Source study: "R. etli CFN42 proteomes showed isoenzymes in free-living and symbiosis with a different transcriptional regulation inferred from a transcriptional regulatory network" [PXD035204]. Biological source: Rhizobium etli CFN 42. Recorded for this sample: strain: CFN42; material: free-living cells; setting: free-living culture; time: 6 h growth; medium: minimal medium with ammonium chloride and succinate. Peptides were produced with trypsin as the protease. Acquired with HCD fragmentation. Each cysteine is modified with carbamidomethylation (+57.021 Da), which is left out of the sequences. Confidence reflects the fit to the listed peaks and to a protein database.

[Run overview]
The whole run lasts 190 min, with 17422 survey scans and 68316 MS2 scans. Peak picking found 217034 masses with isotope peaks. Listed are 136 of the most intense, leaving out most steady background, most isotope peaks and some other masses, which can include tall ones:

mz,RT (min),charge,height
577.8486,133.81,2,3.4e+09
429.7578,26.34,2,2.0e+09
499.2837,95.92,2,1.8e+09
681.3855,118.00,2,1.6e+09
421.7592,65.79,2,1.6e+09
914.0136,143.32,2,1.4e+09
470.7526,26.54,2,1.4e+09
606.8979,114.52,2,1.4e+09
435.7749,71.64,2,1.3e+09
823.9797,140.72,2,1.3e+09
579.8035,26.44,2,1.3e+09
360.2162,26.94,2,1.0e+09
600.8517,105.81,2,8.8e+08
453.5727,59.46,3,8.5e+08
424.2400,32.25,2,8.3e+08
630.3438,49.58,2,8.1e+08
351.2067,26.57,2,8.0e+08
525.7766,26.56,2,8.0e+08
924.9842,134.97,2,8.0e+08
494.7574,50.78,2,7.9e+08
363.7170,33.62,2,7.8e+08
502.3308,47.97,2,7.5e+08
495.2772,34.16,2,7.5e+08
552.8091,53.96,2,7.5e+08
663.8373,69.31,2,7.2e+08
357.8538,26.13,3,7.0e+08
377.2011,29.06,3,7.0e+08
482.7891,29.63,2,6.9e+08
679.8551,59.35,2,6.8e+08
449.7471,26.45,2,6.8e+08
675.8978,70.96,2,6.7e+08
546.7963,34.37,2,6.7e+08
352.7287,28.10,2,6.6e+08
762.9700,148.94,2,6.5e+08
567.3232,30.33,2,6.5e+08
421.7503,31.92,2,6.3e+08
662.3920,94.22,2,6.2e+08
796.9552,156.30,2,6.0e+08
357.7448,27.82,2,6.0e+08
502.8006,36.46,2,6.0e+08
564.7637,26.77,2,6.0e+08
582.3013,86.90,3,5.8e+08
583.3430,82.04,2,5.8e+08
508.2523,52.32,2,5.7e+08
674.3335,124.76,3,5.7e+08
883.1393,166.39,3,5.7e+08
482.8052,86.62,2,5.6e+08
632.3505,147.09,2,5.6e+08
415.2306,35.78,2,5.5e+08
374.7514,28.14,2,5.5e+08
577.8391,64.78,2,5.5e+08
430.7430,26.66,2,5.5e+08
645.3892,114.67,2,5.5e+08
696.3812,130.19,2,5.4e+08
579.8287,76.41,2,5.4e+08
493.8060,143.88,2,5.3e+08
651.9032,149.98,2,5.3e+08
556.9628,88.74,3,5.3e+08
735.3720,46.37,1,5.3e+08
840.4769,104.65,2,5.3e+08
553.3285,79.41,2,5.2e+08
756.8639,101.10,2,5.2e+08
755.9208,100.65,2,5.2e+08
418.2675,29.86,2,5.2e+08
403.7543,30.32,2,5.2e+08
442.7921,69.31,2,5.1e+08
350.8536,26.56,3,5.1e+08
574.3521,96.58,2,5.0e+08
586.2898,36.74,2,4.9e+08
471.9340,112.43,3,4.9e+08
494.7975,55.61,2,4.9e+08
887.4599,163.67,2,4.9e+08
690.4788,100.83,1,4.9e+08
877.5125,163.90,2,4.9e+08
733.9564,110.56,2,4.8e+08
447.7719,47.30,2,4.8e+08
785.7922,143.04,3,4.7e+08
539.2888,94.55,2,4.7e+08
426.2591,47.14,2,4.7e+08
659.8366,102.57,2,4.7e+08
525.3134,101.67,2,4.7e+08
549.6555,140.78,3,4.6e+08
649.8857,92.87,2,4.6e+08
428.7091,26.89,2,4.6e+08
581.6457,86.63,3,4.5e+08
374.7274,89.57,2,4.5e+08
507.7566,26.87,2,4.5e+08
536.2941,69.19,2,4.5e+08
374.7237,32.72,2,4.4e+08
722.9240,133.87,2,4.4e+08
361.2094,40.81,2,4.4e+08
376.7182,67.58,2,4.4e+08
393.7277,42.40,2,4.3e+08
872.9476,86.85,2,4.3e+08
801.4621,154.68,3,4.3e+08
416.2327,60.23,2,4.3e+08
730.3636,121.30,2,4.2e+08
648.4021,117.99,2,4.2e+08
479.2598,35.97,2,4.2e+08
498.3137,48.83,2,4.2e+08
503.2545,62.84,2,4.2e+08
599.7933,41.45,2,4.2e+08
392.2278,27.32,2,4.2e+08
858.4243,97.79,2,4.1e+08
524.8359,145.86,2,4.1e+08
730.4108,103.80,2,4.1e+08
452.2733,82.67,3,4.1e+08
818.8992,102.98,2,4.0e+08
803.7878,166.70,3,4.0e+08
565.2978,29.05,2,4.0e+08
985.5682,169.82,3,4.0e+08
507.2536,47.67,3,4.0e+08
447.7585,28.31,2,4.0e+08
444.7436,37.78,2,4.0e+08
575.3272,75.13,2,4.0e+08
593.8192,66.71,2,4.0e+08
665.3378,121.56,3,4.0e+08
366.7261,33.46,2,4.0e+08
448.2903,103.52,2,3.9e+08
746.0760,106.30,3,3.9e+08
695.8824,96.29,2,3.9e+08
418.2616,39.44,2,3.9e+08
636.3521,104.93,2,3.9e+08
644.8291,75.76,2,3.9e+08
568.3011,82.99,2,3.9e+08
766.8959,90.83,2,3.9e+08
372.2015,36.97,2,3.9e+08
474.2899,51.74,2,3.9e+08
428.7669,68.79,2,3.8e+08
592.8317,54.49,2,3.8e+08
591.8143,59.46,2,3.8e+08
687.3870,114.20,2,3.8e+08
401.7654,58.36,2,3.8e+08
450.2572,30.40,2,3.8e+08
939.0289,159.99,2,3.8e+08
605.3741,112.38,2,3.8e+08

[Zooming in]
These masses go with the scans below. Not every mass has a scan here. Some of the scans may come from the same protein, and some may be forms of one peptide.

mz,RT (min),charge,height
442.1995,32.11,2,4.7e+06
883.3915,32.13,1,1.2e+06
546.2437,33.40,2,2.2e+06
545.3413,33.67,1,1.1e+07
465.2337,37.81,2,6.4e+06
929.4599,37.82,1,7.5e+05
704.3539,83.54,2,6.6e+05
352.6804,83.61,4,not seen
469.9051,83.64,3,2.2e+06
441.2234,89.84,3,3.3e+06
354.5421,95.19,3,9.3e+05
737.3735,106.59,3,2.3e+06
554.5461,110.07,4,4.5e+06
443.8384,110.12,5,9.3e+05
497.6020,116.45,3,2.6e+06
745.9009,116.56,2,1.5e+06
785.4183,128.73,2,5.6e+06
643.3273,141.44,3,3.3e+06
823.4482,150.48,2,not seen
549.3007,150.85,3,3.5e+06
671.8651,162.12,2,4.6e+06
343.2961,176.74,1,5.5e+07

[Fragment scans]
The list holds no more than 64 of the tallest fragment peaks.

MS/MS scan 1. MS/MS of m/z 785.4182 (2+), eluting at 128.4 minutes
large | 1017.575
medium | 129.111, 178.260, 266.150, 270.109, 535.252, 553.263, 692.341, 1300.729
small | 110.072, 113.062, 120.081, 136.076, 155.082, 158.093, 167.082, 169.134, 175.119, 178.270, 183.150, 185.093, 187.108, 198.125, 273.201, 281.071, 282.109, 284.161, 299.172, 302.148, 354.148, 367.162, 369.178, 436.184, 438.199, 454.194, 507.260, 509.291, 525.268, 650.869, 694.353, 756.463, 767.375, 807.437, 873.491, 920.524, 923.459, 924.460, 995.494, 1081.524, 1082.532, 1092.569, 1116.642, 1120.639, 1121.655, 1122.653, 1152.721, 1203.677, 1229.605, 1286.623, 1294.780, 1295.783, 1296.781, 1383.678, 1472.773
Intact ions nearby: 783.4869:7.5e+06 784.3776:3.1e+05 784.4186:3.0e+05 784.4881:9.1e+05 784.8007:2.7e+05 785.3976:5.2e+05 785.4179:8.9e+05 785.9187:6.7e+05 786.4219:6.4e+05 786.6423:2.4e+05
Proposed peptide: PGDPSVPIIYQVER
Chance of being right: 0.99
From: Acyl-CoA thioesterase 2 (tesB, Q2K366)
Marked peaks: 136.076 is imm(Y) | 155.082 is b2 | 158.093 is y1-NH3 | 167.082 is PS-H2O internal | 175.119 is y1 | 185.093 is PS internal | 187.108 is SV internal | 266.150 is PSV-H2O internal | 270.109 is b3 | 284.161 is PSV internal | 367.162 is b4 | 436.184 is b5-H2O | 454.194 is b5 | 509.291 is y8++ | 525.268 is a6 | 535.252 is b6-H2O | 553.263 is b6 | 650.869 is y11++ | 694.353 is y5 | 807.437 is y6 | 920.524 is y7 | 1017.575 is y8 | 1116.642 is y9 | 1203.677 is y10 | 1300.729 is y11 | 1472.773 is y13

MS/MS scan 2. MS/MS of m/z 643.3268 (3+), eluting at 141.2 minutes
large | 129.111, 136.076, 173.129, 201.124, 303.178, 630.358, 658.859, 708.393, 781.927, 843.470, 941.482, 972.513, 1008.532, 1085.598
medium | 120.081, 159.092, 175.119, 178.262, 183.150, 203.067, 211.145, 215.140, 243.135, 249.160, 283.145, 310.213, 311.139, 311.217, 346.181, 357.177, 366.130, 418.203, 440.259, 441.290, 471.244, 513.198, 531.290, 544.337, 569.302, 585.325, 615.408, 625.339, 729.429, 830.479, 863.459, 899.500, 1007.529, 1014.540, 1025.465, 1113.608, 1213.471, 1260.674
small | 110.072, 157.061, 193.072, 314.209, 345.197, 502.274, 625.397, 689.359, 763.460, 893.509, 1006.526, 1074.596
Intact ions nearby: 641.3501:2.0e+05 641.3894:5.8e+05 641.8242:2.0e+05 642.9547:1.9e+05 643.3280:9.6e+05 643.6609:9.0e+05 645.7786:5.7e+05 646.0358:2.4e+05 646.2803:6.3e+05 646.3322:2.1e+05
Proposed peptide: SDYFVFNRPLSALDQR
Chance of being right: 0.99
From: Multidrug ABC transporter, ATP-binding and permease protein (RHE_PE00035, Q2K030)
Marked peaks: 120.081 is imm(F) | 136.076 is imm(Y) | 175.119 is y1 | 203.067 is b2 | 303.178 is y2 | 357.177 is LDQ internal | 366.130 is b3 | 418.203 is y3 | 513.198 is b4 | 531.290 is y4 | 585.325 is y10++ | 658.859 is y11++ | 689.359 is y6 | 708.393 is y12++ | 781.927 is y13++ | 863.459 is y14++ | 899.500 is y8

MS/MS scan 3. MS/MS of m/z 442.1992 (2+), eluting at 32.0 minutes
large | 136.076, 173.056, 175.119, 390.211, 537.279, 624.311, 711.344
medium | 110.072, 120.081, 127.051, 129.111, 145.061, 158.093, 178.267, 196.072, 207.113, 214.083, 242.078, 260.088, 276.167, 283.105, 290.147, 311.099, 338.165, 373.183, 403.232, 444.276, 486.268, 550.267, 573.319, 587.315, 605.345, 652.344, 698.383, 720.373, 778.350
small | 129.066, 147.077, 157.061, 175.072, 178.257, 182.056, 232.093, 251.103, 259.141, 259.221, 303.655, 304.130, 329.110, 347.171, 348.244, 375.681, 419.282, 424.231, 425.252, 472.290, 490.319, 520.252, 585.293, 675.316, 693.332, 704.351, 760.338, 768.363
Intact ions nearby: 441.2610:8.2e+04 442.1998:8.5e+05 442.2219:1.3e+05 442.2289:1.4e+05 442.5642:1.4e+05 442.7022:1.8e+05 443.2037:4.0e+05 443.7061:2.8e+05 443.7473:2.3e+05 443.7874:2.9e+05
Proposed peptide: DGSSFNTR
Chance of being right: 0.99
From: Acyl-CoA thioesterase 2 (tesB, Q2K366)
Marked peaks: 120.081 is imm(F) | 145.061 is a2 | 147.077 is SS-CO internal | 157.061 is SS-H2O internal | 158.093 is y1-NH3 | 173.056 is b2 | 175.072 is SS internal | 175.119 is y1 | 232.093 is a3 | 242.078 is b3-H2O | 259.141 is y2-NH3 | 260.088 is b3 | 276.167 is y2 | 303.655 is y5-H2O++ | 329.110 is b4-H2O | 347.171 is y6-H2O++ | 373.183 is y3-NH3 | 375.681 is y7-H2O++ | 390.211 is y3 | 520.252 is y4-NH3 | 537.279 is y4 | 624.311 is y5 | 693.332 is y6-H2O | 711.344 is y6 | 768.363 is y7

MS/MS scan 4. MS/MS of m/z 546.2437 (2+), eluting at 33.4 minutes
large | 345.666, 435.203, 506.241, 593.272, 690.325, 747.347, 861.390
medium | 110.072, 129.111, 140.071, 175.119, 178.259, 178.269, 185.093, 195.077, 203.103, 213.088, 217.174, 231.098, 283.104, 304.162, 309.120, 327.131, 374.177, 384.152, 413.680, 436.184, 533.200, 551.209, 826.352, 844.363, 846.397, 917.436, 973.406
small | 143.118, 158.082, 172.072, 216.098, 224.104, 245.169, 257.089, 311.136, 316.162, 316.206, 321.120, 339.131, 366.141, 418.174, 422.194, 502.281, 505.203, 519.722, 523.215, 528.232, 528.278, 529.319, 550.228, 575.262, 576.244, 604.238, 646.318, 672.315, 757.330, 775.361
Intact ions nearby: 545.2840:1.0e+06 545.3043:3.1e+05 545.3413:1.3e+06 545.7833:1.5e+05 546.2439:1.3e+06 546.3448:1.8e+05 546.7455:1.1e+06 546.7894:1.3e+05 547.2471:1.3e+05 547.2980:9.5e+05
Proposed peptide: ETNGPSAMER
Chance of being right: 0.99
From: Acyl-CoA thioesterase 2 (tesB, Q2K366)
Marked peaks: 172.072 is NG internal | 175.119 is y1 | 185.093 is PS internal | 203.103 is a2 | 213.088 is b2-H2O | 216.098 is TN internal | 231.098 is b2 | 304.162 is y2 | 327.131 is b3-H2O | 345.666 is y6++ | 374.177 is y7++ | 384.152 is b4-H2O | 418.174 is y3-NH3 | 422.194 is y8-H2O++ | 435.203 is y3 | 506.241 is y4 | 575.262 is y5-H2O | 576.244 is y5-NH3 | 593.272 is y5 | 672.315 is y6-H2O | 690.325 is y6 | 747.347 is y7 | 844.363 is y8-NH3 | 861.390 is y8

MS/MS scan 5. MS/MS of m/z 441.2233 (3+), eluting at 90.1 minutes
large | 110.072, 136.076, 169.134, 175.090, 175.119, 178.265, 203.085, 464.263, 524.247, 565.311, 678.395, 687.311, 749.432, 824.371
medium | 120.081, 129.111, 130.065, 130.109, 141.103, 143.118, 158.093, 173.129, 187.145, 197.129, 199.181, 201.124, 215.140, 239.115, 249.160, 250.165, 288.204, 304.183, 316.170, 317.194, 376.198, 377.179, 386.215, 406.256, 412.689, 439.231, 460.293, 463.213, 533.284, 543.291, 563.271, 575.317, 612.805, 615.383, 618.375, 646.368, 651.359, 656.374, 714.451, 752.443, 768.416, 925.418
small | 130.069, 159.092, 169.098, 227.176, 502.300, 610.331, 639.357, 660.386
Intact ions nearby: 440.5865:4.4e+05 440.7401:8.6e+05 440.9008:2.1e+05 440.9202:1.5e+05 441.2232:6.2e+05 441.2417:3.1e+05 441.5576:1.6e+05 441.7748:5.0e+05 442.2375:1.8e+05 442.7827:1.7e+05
Proposed peptide: PVSLTHYFSDR
Chance of being right: 0.99
From: Acyl-CoA thioesterase 2 (tesB, Q2K366)
Marked peaks: 110.072 is imm(H) | 120.081 is imm(F) | 136.076 is imm(Y) | 158.093 is y1-NH3 | 169.134 is a2 | 175.119 is y1 | 197.129 is b2 | 377.179 is y3 | 412.689 is y6++ | 439.231 is SLTH internal | 463.213 is y7++ | 524.247 is y4 | 563.271 is y9++ | 612.805 is y10++ | 687.311 is y5 | 824.371 is y6 | 925.418 is y7

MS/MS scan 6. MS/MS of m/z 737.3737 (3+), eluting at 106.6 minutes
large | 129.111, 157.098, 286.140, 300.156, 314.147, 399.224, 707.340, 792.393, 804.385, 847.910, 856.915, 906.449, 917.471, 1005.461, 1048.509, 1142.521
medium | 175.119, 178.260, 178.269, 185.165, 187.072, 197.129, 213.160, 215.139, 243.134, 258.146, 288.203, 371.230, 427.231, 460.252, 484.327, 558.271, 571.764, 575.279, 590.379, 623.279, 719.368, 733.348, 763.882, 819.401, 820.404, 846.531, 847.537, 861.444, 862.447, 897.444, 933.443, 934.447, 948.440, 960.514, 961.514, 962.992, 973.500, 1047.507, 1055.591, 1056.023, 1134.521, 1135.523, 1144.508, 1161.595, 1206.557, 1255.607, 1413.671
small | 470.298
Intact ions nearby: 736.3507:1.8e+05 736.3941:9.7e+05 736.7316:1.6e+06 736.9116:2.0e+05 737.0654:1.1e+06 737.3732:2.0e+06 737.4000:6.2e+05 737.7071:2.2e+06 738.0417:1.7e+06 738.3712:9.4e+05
Proposed peptide: VGEIVEGIGTIHGNDTSNLER
Chance of being right: 0.99
From: Multidrug ABC transporter, ATP-binding and permease protein (RHE_PE00035, Q2K030)
Marked peaks: 157.098 is b2 | 175.119 is y1 | 185.165 is IV-CO internal | 187.072 is GE internal | 197.129 is TI-H2O internal | 213.160 is IV internal | 215.139 is TI internal | 243.134 is EI internal | 258.146 is a3 | 286.140 is b3 | 300.156 is GEI internal | 371.230 is a4 | 399.224 is b4 | 571.764 is y10++ | 707.340 is y13++ | 719.368 is y6 | 763.882 is y14++ | 792.393 is y15++ | 847.910 is y16-H2O++ | 856.915 is y16++ | 897.444 is b18++ | 906.449 is y17++ | 948.440 is y8 | 962.992 is y18++ | 1005.461 is y9 | 1047.507 is y20-NH3++ | 1056.023 is y20++ | 1142.521 is y10 | 1255.607 is y11 | 1413.671 is y13

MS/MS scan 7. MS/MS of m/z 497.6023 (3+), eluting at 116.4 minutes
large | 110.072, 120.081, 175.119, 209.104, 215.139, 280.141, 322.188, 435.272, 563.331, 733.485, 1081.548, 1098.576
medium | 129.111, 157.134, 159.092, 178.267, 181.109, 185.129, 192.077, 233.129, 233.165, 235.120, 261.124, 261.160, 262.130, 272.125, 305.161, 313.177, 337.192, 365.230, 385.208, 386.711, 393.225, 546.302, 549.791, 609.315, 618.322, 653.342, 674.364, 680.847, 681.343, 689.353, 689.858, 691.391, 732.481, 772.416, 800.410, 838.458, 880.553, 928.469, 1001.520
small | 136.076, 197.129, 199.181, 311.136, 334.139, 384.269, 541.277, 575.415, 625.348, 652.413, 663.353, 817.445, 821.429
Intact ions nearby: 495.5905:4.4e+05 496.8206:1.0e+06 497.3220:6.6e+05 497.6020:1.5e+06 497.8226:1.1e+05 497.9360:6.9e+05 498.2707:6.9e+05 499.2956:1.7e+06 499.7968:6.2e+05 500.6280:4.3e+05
Proposed peptide: LAAHPYFQQLFR
Chance of being right: 0.99
From: Multidrug ABC transporter, ATP-binding and permease protein (RHE_PE00035, Q2K030)
Marked peaks: 110.072 is imm(H) | 120.081 is imm(F) | 136.076 is imm(Y) | 157.134 is a2 | 175.119 is y1 | 181.109 is AH-CO internal | 185.129 is b2 | 209.104 is AH internal | 233.129 is PY-CO internal | 233.165 is LF-CO internal | 235.120 is HP internal | 261.124 is PY internal | 261.160 is LF internal | 280.141 is AAH internal | 305.161 is y2-NH3 | 322.188 is y2 | 365.230 is a4 | 393.225 is b4 | 435.272 is y3 | 541.277 is y8-NH3++ | 546.302 is y4-NH3 | 549.791 is y8++ | 563.331 is y4 | 618.322 is y9++ | 625.348 is a6 | 653.342 is b6 | 674.364 is y5-NH3 | 680.847 is y11-NH3++ | 681.343 is y11-NH3++ 13C | 689.353 is y11++ | 689.858 is y11++ 13C | 691.391 is y5 | 772.416 is a7 | 800.410 is b7 | 821.429 is y6-NH3 | 838.458 is y6 | 928.469 is b8 | 1001.520 is y7 | 1081.548 is y8-NH3 | 1098.576 is y8

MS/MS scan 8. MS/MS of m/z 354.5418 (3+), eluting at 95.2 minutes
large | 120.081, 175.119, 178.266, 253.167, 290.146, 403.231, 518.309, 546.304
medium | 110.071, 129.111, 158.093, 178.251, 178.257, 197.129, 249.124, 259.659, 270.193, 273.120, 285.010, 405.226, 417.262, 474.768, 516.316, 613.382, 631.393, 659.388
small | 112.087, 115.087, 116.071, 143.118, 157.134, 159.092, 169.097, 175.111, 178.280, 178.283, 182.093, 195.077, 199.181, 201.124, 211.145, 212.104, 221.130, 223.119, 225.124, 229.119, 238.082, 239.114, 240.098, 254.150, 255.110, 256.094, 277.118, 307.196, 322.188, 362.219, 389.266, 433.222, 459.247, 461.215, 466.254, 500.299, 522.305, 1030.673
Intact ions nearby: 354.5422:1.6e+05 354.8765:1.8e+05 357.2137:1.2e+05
Proposed peptide: IRFELIDR
Chance of being right: 0.99
From: Multidrug ABC transporter, ATP-binding and permease protein (RHE_PE00035, Q2K030)
Marked peaks: 112.087 is imm(R-NH3) | 120.081 is imm(F) | 158.093 is y1-NH3 | 175.119 is y1 | 201.124 is ID-CO internal | 229.119 is ID internal | 249.124 is FE-CO internal | 253.167 is b2-NH3 | 270.193 is b2 | 273.120 is y2-NH3 | 277.118 is FE internal | 290.146 is y2 | 389.266 is a3 | 403.231 is y3 | 417.262 is b3 | 433.222 is RFE internal | 466.254 is y7-NH3++ | 474.768 is y7++ | 516.316 is y4 | 518.309 is a4 | 546.304 is b4 | 631.393 is a5 | 659.388 is b5

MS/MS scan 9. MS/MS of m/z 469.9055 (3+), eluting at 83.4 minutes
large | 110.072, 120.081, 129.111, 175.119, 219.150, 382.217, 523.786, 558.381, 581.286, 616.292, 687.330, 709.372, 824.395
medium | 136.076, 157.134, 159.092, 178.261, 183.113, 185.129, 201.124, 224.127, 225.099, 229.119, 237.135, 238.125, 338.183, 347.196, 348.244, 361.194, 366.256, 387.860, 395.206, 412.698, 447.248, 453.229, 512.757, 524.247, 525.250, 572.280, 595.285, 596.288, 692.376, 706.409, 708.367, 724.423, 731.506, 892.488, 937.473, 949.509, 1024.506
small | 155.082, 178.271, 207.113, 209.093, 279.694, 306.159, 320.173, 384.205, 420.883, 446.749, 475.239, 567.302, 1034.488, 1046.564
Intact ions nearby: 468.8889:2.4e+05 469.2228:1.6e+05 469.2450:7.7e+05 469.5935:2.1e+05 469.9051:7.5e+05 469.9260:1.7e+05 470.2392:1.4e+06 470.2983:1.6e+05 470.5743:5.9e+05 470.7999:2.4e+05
Proposed peptide: FVHSLHAYFMR
Chance of being right: 0.99
From: Acyl-CoA thioesterase 2 (tesB, Q2K366)
Marked peaks: 110.072 is imm(H) | 120.081 is imm(F) | 136.076 is imm(Y) | 175.119 is y1 | 183.113 is SL-H2O internal | 201.124 is SL internal | 219.150 is a2 | 225.099 is HS internal | 237.135 is VH internal | 306.159 is y2 | 320.173 is HSL-H2O internal | 338.183 is HSL internal | 361.194 is b6++ | 384.205 is b3 | 387.860 is y9+++ | 412.698 is y6++ | 420.883 is y10+++ | 453.229 is y3 | 475.239 is HSLH internal | 512.757 is y8++ | 572.280 is y9-H2O++ | 581.286 is y9++ | 616.292 is y4 | 687.330 is y5 | 824.395 is y6 | 937.473 is y7 | 1024.506 is y8

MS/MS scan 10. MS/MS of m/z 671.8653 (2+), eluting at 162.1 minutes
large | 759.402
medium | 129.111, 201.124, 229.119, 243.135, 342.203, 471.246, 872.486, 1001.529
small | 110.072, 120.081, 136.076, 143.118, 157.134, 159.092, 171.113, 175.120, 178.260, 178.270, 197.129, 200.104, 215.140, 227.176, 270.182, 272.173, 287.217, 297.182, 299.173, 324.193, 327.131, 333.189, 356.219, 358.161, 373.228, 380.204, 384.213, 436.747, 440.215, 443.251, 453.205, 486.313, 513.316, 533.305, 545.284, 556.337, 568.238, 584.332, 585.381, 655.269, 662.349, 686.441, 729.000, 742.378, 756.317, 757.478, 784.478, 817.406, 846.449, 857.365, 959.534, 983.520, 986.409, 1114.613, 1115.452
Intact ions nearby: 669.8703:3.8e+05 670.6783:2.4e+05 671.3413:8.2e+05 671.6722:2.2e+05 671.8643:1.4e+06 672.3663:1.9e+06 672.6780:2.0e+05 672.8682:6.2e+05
Proposed peptide: DLLELPESITGR
Chance of being right: 0.99
From: Multidrug ABC transporter, ATP-binding and permease protein (RHE_PE00035, Q2K030)
Marked peaks: 175.120 is y1 | 197.129 is IT-H2O internal | 201.124 is a2 | 215.140 is IT internal | 227.176 is LL internal | 229.119 is b2 | 243.135 is LE internal | 324.193 is b3-H2O | 333.189 is y3 | 342.203 is b3 | 356.219 is LLE internal | 380.204 is y7++ | 436.747 is y8++ | 443.251 is a4 | 471.246 is b4 | 533.305 is y5 | 556.337 is a5 | 584.332 is b5 | 662.349 is y6 | 742.378 is y7-NH3 | 759.402 is y7 | 872.486 is y8 | 983.520 is y9-H2O | 1001.529 is y9 | 1114.613 is y10

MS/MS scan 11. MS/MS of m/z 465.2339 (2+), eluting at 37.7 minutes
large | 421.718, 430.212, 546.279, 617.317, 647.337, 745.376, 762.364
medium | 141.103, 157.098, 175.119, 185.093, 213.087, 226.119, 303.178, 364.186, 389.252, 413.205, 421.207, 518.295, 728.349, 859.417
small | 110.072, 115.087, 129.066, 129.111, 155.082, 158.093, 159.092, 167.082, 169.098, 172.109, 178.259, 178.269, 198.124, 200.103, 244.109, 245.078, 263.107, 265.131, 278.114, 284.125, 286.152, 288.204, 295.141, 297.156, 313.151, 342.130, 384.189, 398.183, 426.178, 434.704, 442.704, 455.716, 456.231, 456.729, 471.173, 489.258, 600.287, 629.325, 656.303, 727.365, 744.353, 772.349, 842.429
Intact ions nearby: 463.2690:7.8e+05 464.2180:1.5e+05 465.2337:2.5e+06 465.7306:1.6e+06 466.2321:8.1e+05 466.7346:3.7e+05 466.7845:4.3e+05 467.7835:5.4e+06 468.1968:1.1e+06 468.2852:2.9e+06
Proposed peptide: SPQAGWQR
Chance of being right: 0.99
From: Acyl-CoA thioesterase 2 (tesB, Q2K366)
Marked peaks: 129.066 is AG internal | 157.098 is a2 | 158.093 is y1-NH3 | 159.092 is imm(W) | 167.082 is b2-H2O | 172.109 is QA-CO internal | 175.119 is y1 | 185.093 is b2 | 198.124 is PQ-CO internal | 200.103 is QA internal | 226.119 is PQ internal | 244.109 is GW internal | 265.131 is y4-NH3++ | 286.152 is y2-NH3 | 295.141 is b3-H2O | 297.156 is PQA internal | 303.178 is y2 | 313.151 is b3 | 384.189 is b4 | 413.205 is y7-NH3++ | 421.718 is y7++ | 456.231 is precursor-H2O++ | 489.258 is y3 | 546.279 is y4 | 600.287 is y5-NH3 | 617.317 is y5 | 728.349 is y6-NH3 | 745.376 is y6 | 842.429 is y7
Likely interfering peptide: APDEETLR, charge 2, m/z 465.73; its peaks: 169.098 is b2 | 284.125 is b3 | 288.204 is y2 | 389.252 is y3 | 518.295 is y4 | 647.337 is y5 | 762.364 is y6 | 859.417 is y7

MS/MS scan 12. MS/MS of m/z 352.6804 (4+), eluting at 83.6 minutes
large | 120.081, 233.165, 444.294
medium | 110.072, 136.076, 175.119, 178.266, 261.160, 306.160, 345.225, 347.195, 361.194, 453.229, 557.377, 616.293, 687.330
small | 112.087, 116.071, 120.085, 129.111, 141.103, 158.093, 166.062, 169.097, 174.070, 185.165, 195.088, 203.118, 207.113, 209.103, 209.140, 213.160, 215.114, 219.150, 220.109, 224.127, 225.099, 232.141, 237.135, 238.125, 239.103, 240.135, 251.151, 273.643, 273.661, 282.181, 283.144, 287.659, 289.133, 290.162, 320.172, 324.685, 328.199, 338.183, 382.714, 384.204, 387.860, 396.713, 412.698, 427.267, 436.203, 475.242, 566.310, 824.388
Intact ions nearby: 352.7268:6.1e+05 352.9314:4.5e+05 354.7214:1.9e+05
Same neutral mass as scan 9, at another charge and at about the same time. Shared peaks include that scan's y1, y2, y3, y4, y5, y6, y6++ and y9+++.
Proposed peptide: FVHSLHAYFMR
Chance of being right: 0.99
From: Acyl-CoA thioesterase 2 (tesB, Q2K366)
Marked peaks: 110.072 is imm(H) | 112.087 is imm(R-NH3) | 120.081 is imm(F) | 136.076 is imm(Y) | 158.093 is y1-NH3 | 175.119 is y1 | 209.103 is HA internal | 209.140 is VH-CO internal | 219.150 is a2 | 225.099 is HS internal | 237.135 is VH internal | 251.151 is LH internal | 289.133 is y2-NH3 | 306.160 is y2 | 320.172 is HSL-H2O internal | 338.183 is HSL internal | 361.194 is b6++ | 384.204 is b3 | 387.860 is y9+++ | 396.713 is b7++ | 412.698 is y6++ | 436.203 is y3-NH3 | 453.229 is y3 | 475.242 is HSLH internal | 566.310 is b5-H2O | 616.293 is y4 | 687.330 is y5 | 824.388 is y6

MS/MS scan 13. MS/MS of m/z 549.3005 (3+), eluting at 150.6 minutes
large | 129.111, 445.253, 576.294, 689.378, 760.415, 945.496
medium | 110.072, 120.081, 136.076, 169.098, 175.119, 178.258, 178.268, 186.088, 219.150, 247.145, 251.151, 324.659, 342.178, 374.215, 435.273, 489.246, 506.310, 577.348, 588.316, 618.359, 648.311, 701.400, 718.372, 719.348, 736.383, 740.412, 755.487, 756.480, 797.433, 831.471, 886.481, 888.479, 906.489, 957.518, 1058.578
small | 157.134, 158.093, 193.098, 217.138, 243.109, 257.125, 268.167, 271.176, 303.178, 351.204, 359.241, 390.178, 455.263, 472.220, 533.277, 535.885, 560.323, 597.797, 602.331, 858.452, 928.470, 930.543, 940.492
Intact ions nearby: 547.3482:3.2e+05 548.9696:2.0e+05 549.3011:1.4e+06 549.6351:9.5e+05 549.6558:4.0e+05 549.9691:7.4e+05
Proposed peptide: VFGGQVIGQALMAAQR
Chance of being right: 0.99
From: Acyl-CoA thioesterase 2 (tesB, Q2K366)
Marked peaks: 120.081 is imm(F) | 158.093 is y1-NH3 | 175.119 is y1 | 186.088 is GQ internal | 219.150 is a2 | 243.109 is GGQ internal | 247.145 is b2 | 257.125 is GQA internal | 303.178 is y2 | 342.178 is GGQV internal | 374.215 is y3 | 390.178 is FGGQ internal | 445.253 is y4 | 472.220 is b5-NH3 | 489.246 is b5 | 560.323 is a6 | 576.294 is y5 | 588.316 is b6 | 689.378 is y6 | 701.400 is b7 | 740.412 is b8-H2O | 760.415 is y7 | 886.481 is b9 | 888.479 is y8 | 928.470 is y9-NH3 | 940.492 is b10-NH3 | 945.496 is y9 | 957.518 is b10 | 1058.578 is y10

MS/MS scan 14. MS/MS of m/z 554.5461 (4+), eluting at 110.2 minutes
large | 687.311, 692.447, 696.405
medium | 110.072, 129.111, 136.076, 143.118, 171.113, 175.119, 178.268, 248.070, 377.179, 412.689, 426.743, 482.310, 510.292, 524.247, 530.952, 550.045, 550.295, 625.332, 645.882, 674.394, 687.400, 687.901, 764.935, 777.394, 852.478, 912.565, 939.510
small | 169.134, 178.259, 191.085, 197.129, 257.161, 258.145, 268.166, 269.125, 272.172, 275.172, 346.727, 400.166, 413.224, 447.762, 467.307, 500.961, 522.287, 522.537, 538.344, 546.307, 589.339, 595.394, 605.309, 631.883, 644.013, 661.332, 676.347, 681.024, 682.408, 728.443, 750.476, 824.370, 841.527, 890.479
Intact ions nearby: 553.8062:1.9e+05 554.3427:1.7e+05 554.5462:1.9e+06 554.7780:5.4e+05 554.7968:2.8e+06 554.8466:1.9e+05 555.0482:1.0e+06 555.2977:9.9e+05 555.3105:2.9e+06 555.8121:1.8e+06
Against scan 5, this peptide measures about 893.51 Da heavier. Shared peaks include that scan's y1, y3, y4, y5, y6 and y6++.
Proposed peptide: ERPIEIRPVSLTHYFSDR
Chance of being right: 0.99
From: Acyl-CoA thioesterase 2 (tesB, Q2K366)
Marked peaks: 110.072 is imm(H) | 136.076 is imm(Y) | 169.134 is PV-CO internal | 175.119 is y1 | 197.129 is PV internal | 269.125 is b2-NH3 | 377.179 is y3 | 412.689 is y6++ | 447.762 is b7++ | 510.292 is b13+++ | 522.287 is y17++++ | 522.537 is y17++++ 13C | 524.247 is y4 | 530.952 is y13+++ | 550.045 is precursor-H2O++++ | 550.295 is precursor-NH3++++ | 589.339 is b10++ | 625.332 is b5 | 644.013 is y16+++ | 645.882 is b11++ | 661.332 is y11++ | 681.024 is b17+++ | 687.311 is y5 | 687.400 is b12-H2O++ | 687.901 is b12-H2O++ 13C | 696.405 is b12++ | 764.935 is b13++ | 824.370 is y6
Likely interfering peptide: GLSCPLPLPR, charge 2, m/z 555.31; its peaks: 171.113 is b2 | 258.145 is b3 | 272.172 is y2 | 482.310 is y4 | 595.394 is y5 | 692.447 is y6 | 852.478 is y7 | 939.510 is y8

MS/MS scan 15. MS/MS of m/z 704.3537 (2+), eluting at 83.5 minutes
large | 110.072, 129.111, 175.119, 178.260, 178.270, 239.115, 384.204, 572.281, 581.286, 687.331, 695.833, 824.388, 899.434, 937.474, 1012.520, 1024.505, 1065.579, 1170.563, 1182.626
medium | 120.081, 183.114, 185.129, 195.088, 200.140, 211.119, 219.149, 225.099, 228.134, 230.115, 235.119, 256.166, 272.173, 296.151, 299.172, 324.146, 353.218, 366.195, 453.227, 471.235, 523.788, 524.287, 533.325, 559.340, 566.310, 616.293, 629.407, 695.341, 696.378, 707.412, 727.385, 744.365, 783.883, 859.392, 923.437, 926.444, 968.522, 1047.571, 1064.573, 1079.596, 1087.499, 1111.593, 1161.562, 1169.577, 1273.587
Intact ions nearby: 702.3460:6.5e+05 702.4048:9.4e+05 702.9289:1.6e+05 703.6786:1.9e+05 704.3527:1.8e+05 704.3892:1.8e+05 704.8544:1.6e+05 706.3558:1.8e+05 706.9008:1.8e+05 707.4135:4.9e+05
The same neutral mass as scan 12, at another charge and at about the same time. Recurring here: that scan's b3, y1, y3, y4, y5 and y6.
Proposed peptide: FVHSLHAYFMR
Chance of being right: 0.99
From: Acyl-CoA thioesterase 2 (tesB, Q2K366)
Marked peaks: 110.072 is imm(H) | 120.081 is imm(F) | 175.119 is y1 | 219.149 is a2 | 225.099 is HS internal | 366.195 is b3-H2O | 384.204 is b3 | 453.227 is y3 | 471.235 is b4 | 566.310 is b5-H2O | 572.281 is y9-H2O++ | 581.286 is y9++ | 616.293 is y4 | 687.331 is y5 | 824.388 is y6 | 937.474 is y7 | 1024.505 is y8 | 1161.562 is y9

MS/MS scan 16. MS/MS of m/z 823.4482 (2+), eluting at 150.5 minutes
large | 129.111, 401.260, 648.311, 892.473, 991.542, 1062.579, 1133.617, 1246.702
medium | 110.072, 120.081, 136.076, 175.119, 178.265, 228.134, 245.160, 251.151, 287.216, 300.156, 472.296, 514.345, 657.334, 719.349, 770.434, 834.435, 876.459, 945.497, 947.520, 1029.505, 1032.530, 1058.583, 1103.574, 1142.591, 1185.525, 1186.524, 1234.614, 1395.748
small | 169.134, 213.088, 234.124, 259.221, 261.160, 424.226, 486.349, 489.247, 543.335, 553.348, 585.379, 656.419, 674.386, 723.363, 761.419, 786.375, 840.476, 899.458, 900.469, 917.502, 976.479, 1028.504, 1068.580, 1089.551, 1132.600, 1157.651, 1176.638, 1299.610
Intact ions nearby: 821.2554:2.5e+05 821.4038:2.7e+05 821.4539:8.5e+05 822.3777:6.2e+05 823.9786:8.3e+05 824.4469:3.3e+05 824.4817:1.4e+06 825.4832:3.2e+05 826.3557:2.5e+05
The same neutral mass as scan 13, in a different charge state and at about the same time. Shared peaks include scan 13's b5, y1, y9 and y10.
Proposed peptide: VFGGQVIGQALMAAQR
Chance of being right: 0.90
From: Acyl-CoA thioesterase 2 (tesB, Q2K366)
Marked peaks: 120.081 is imm(F) | 175.119 is y1 | 489.247 is b5 | 945.497 is y9 | 1058.583 is y10 | 1157.651 is y11

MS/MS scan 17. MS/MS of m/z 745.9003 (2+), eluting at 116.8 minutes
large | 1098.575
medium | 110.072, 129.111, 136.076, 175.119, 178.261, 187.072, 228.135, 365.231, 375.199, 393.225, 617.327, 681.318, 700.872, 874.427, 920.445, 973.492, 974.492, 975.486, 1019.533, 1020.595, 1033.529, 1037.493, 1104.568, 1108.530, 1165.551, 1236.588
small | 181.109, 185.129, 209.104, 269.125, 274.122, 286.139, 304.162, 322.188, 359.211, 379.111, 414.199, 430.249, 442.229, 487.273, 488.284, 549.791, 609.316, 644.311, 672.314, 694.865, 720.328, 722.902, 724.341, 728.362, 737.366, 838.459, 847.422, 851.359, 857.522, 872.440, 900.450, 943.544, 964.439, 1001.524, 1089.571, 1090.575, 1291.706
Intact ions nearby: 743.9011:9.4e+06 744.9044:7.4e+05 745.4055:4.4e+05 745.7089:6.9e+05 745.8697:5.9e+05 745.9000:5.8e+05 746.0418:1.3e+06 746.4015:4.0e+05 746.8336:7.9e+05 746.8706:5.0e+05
The same neutral mass as scan 7, at another charge and at about the same time. Shared peaks include scan 7's b2, b4, y1, y2, y6, y7, y8 and y8++.
Proposed peptide: LAAHPYFQQLFR
Chance of being right: 0.99
From: Multidrug ABC transporter, ATP-binding and permease protein (RHE_PE00035, Q2K030)
Marked peaks: 110.072 is imm(H) | 136.076 is imm(Y) | 175.119 is y1 | 185.129 is b2 | 322.188 is y2 | 365.231 is a4 | 393.225 is b4 | 549.791 is y8++ | 838.459 is y6 | 1001.524 is y7 | 1098.575 is y8

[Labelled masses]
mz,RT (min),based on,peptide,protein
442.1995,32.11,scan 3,DGSSFNTR,tesB
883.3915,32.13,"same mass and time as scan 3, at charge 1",DGSSFNTR,tesB
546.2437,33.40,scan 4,ETNGPSAMER,tesB
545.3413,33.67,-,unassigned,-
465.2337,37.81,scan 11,SPQAGWQR,tesB
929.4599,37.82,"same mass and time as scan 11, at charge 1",SPQAGWQR,tesB
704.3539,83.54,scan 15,FVHSLHAYFMR,tesB
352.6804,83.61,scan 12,FVHSLHAYFMR,tesB
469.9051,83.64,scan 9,FVHSLHAYFMR,tesB
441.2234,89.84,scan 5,PVSLTHYFSDR,tesB
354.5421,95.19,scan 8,IRFELIDR,"Multidrug ABC transporter, ATP-binding and permease protein (Q2K030)"
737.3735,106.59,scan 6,VGEIVEGIGTIHGNDTSNLER,"Multidrug ABC transporter, ATP-binding and permease protein (Q2K030)"
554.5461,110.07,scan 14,ERPIEIRPVSLTHYFSDR,tesB
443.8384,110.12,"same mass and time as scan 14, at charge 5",ERPIEIRPVSLTHYFSDR,tesB
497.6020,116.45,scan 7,LAAHPYFQQLFR,"Multidrug ABC transporter, ATP-binding and permease protein (Q2K030)"
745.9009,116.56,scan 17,LAAHPYFQQLFR,"Multidrug ABC transporter, ATP-binding and permease protein (Q2K030)"
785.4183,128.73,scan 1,PGDPSVPIIYQVER,tesB
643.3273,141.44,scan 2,SDYFVFNRPLSALDQR,"Multidrug ABC transporter, ATP-binding and permease protein (Q2K030)"
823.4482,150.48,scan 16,VFGGQVIGQALMAAQR,tesB
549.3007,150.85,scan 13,VFGGQVIGQALMAAQR,tesB
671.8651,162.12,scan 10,DLLELPESITGR,"Multidrug ABC transporter, ATP-binding and permease protein (Q2K030)"
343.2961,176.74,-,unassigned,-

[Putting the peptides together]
- Scans 1, 3, 4, 5, 9, 11, 12, 13, 14, 15 and 16: 8 peptides of Acyl-CoA thioesterase 2 (tesB, Q2K366). These scans cover residues 4-13, 32-55, 62-86, 89-96 and 161-178 of its 294 residues.
- Scans 2, 6, 7, 8, 10 and 17: 5 peptides of Multidrug ABC transporter, ATP-binding and permease protein (RHE_PE00035, Q2K030). These scans cover residues 123-130, 230-250, 433-444, 612-623 and 822-837 of its 904 residues.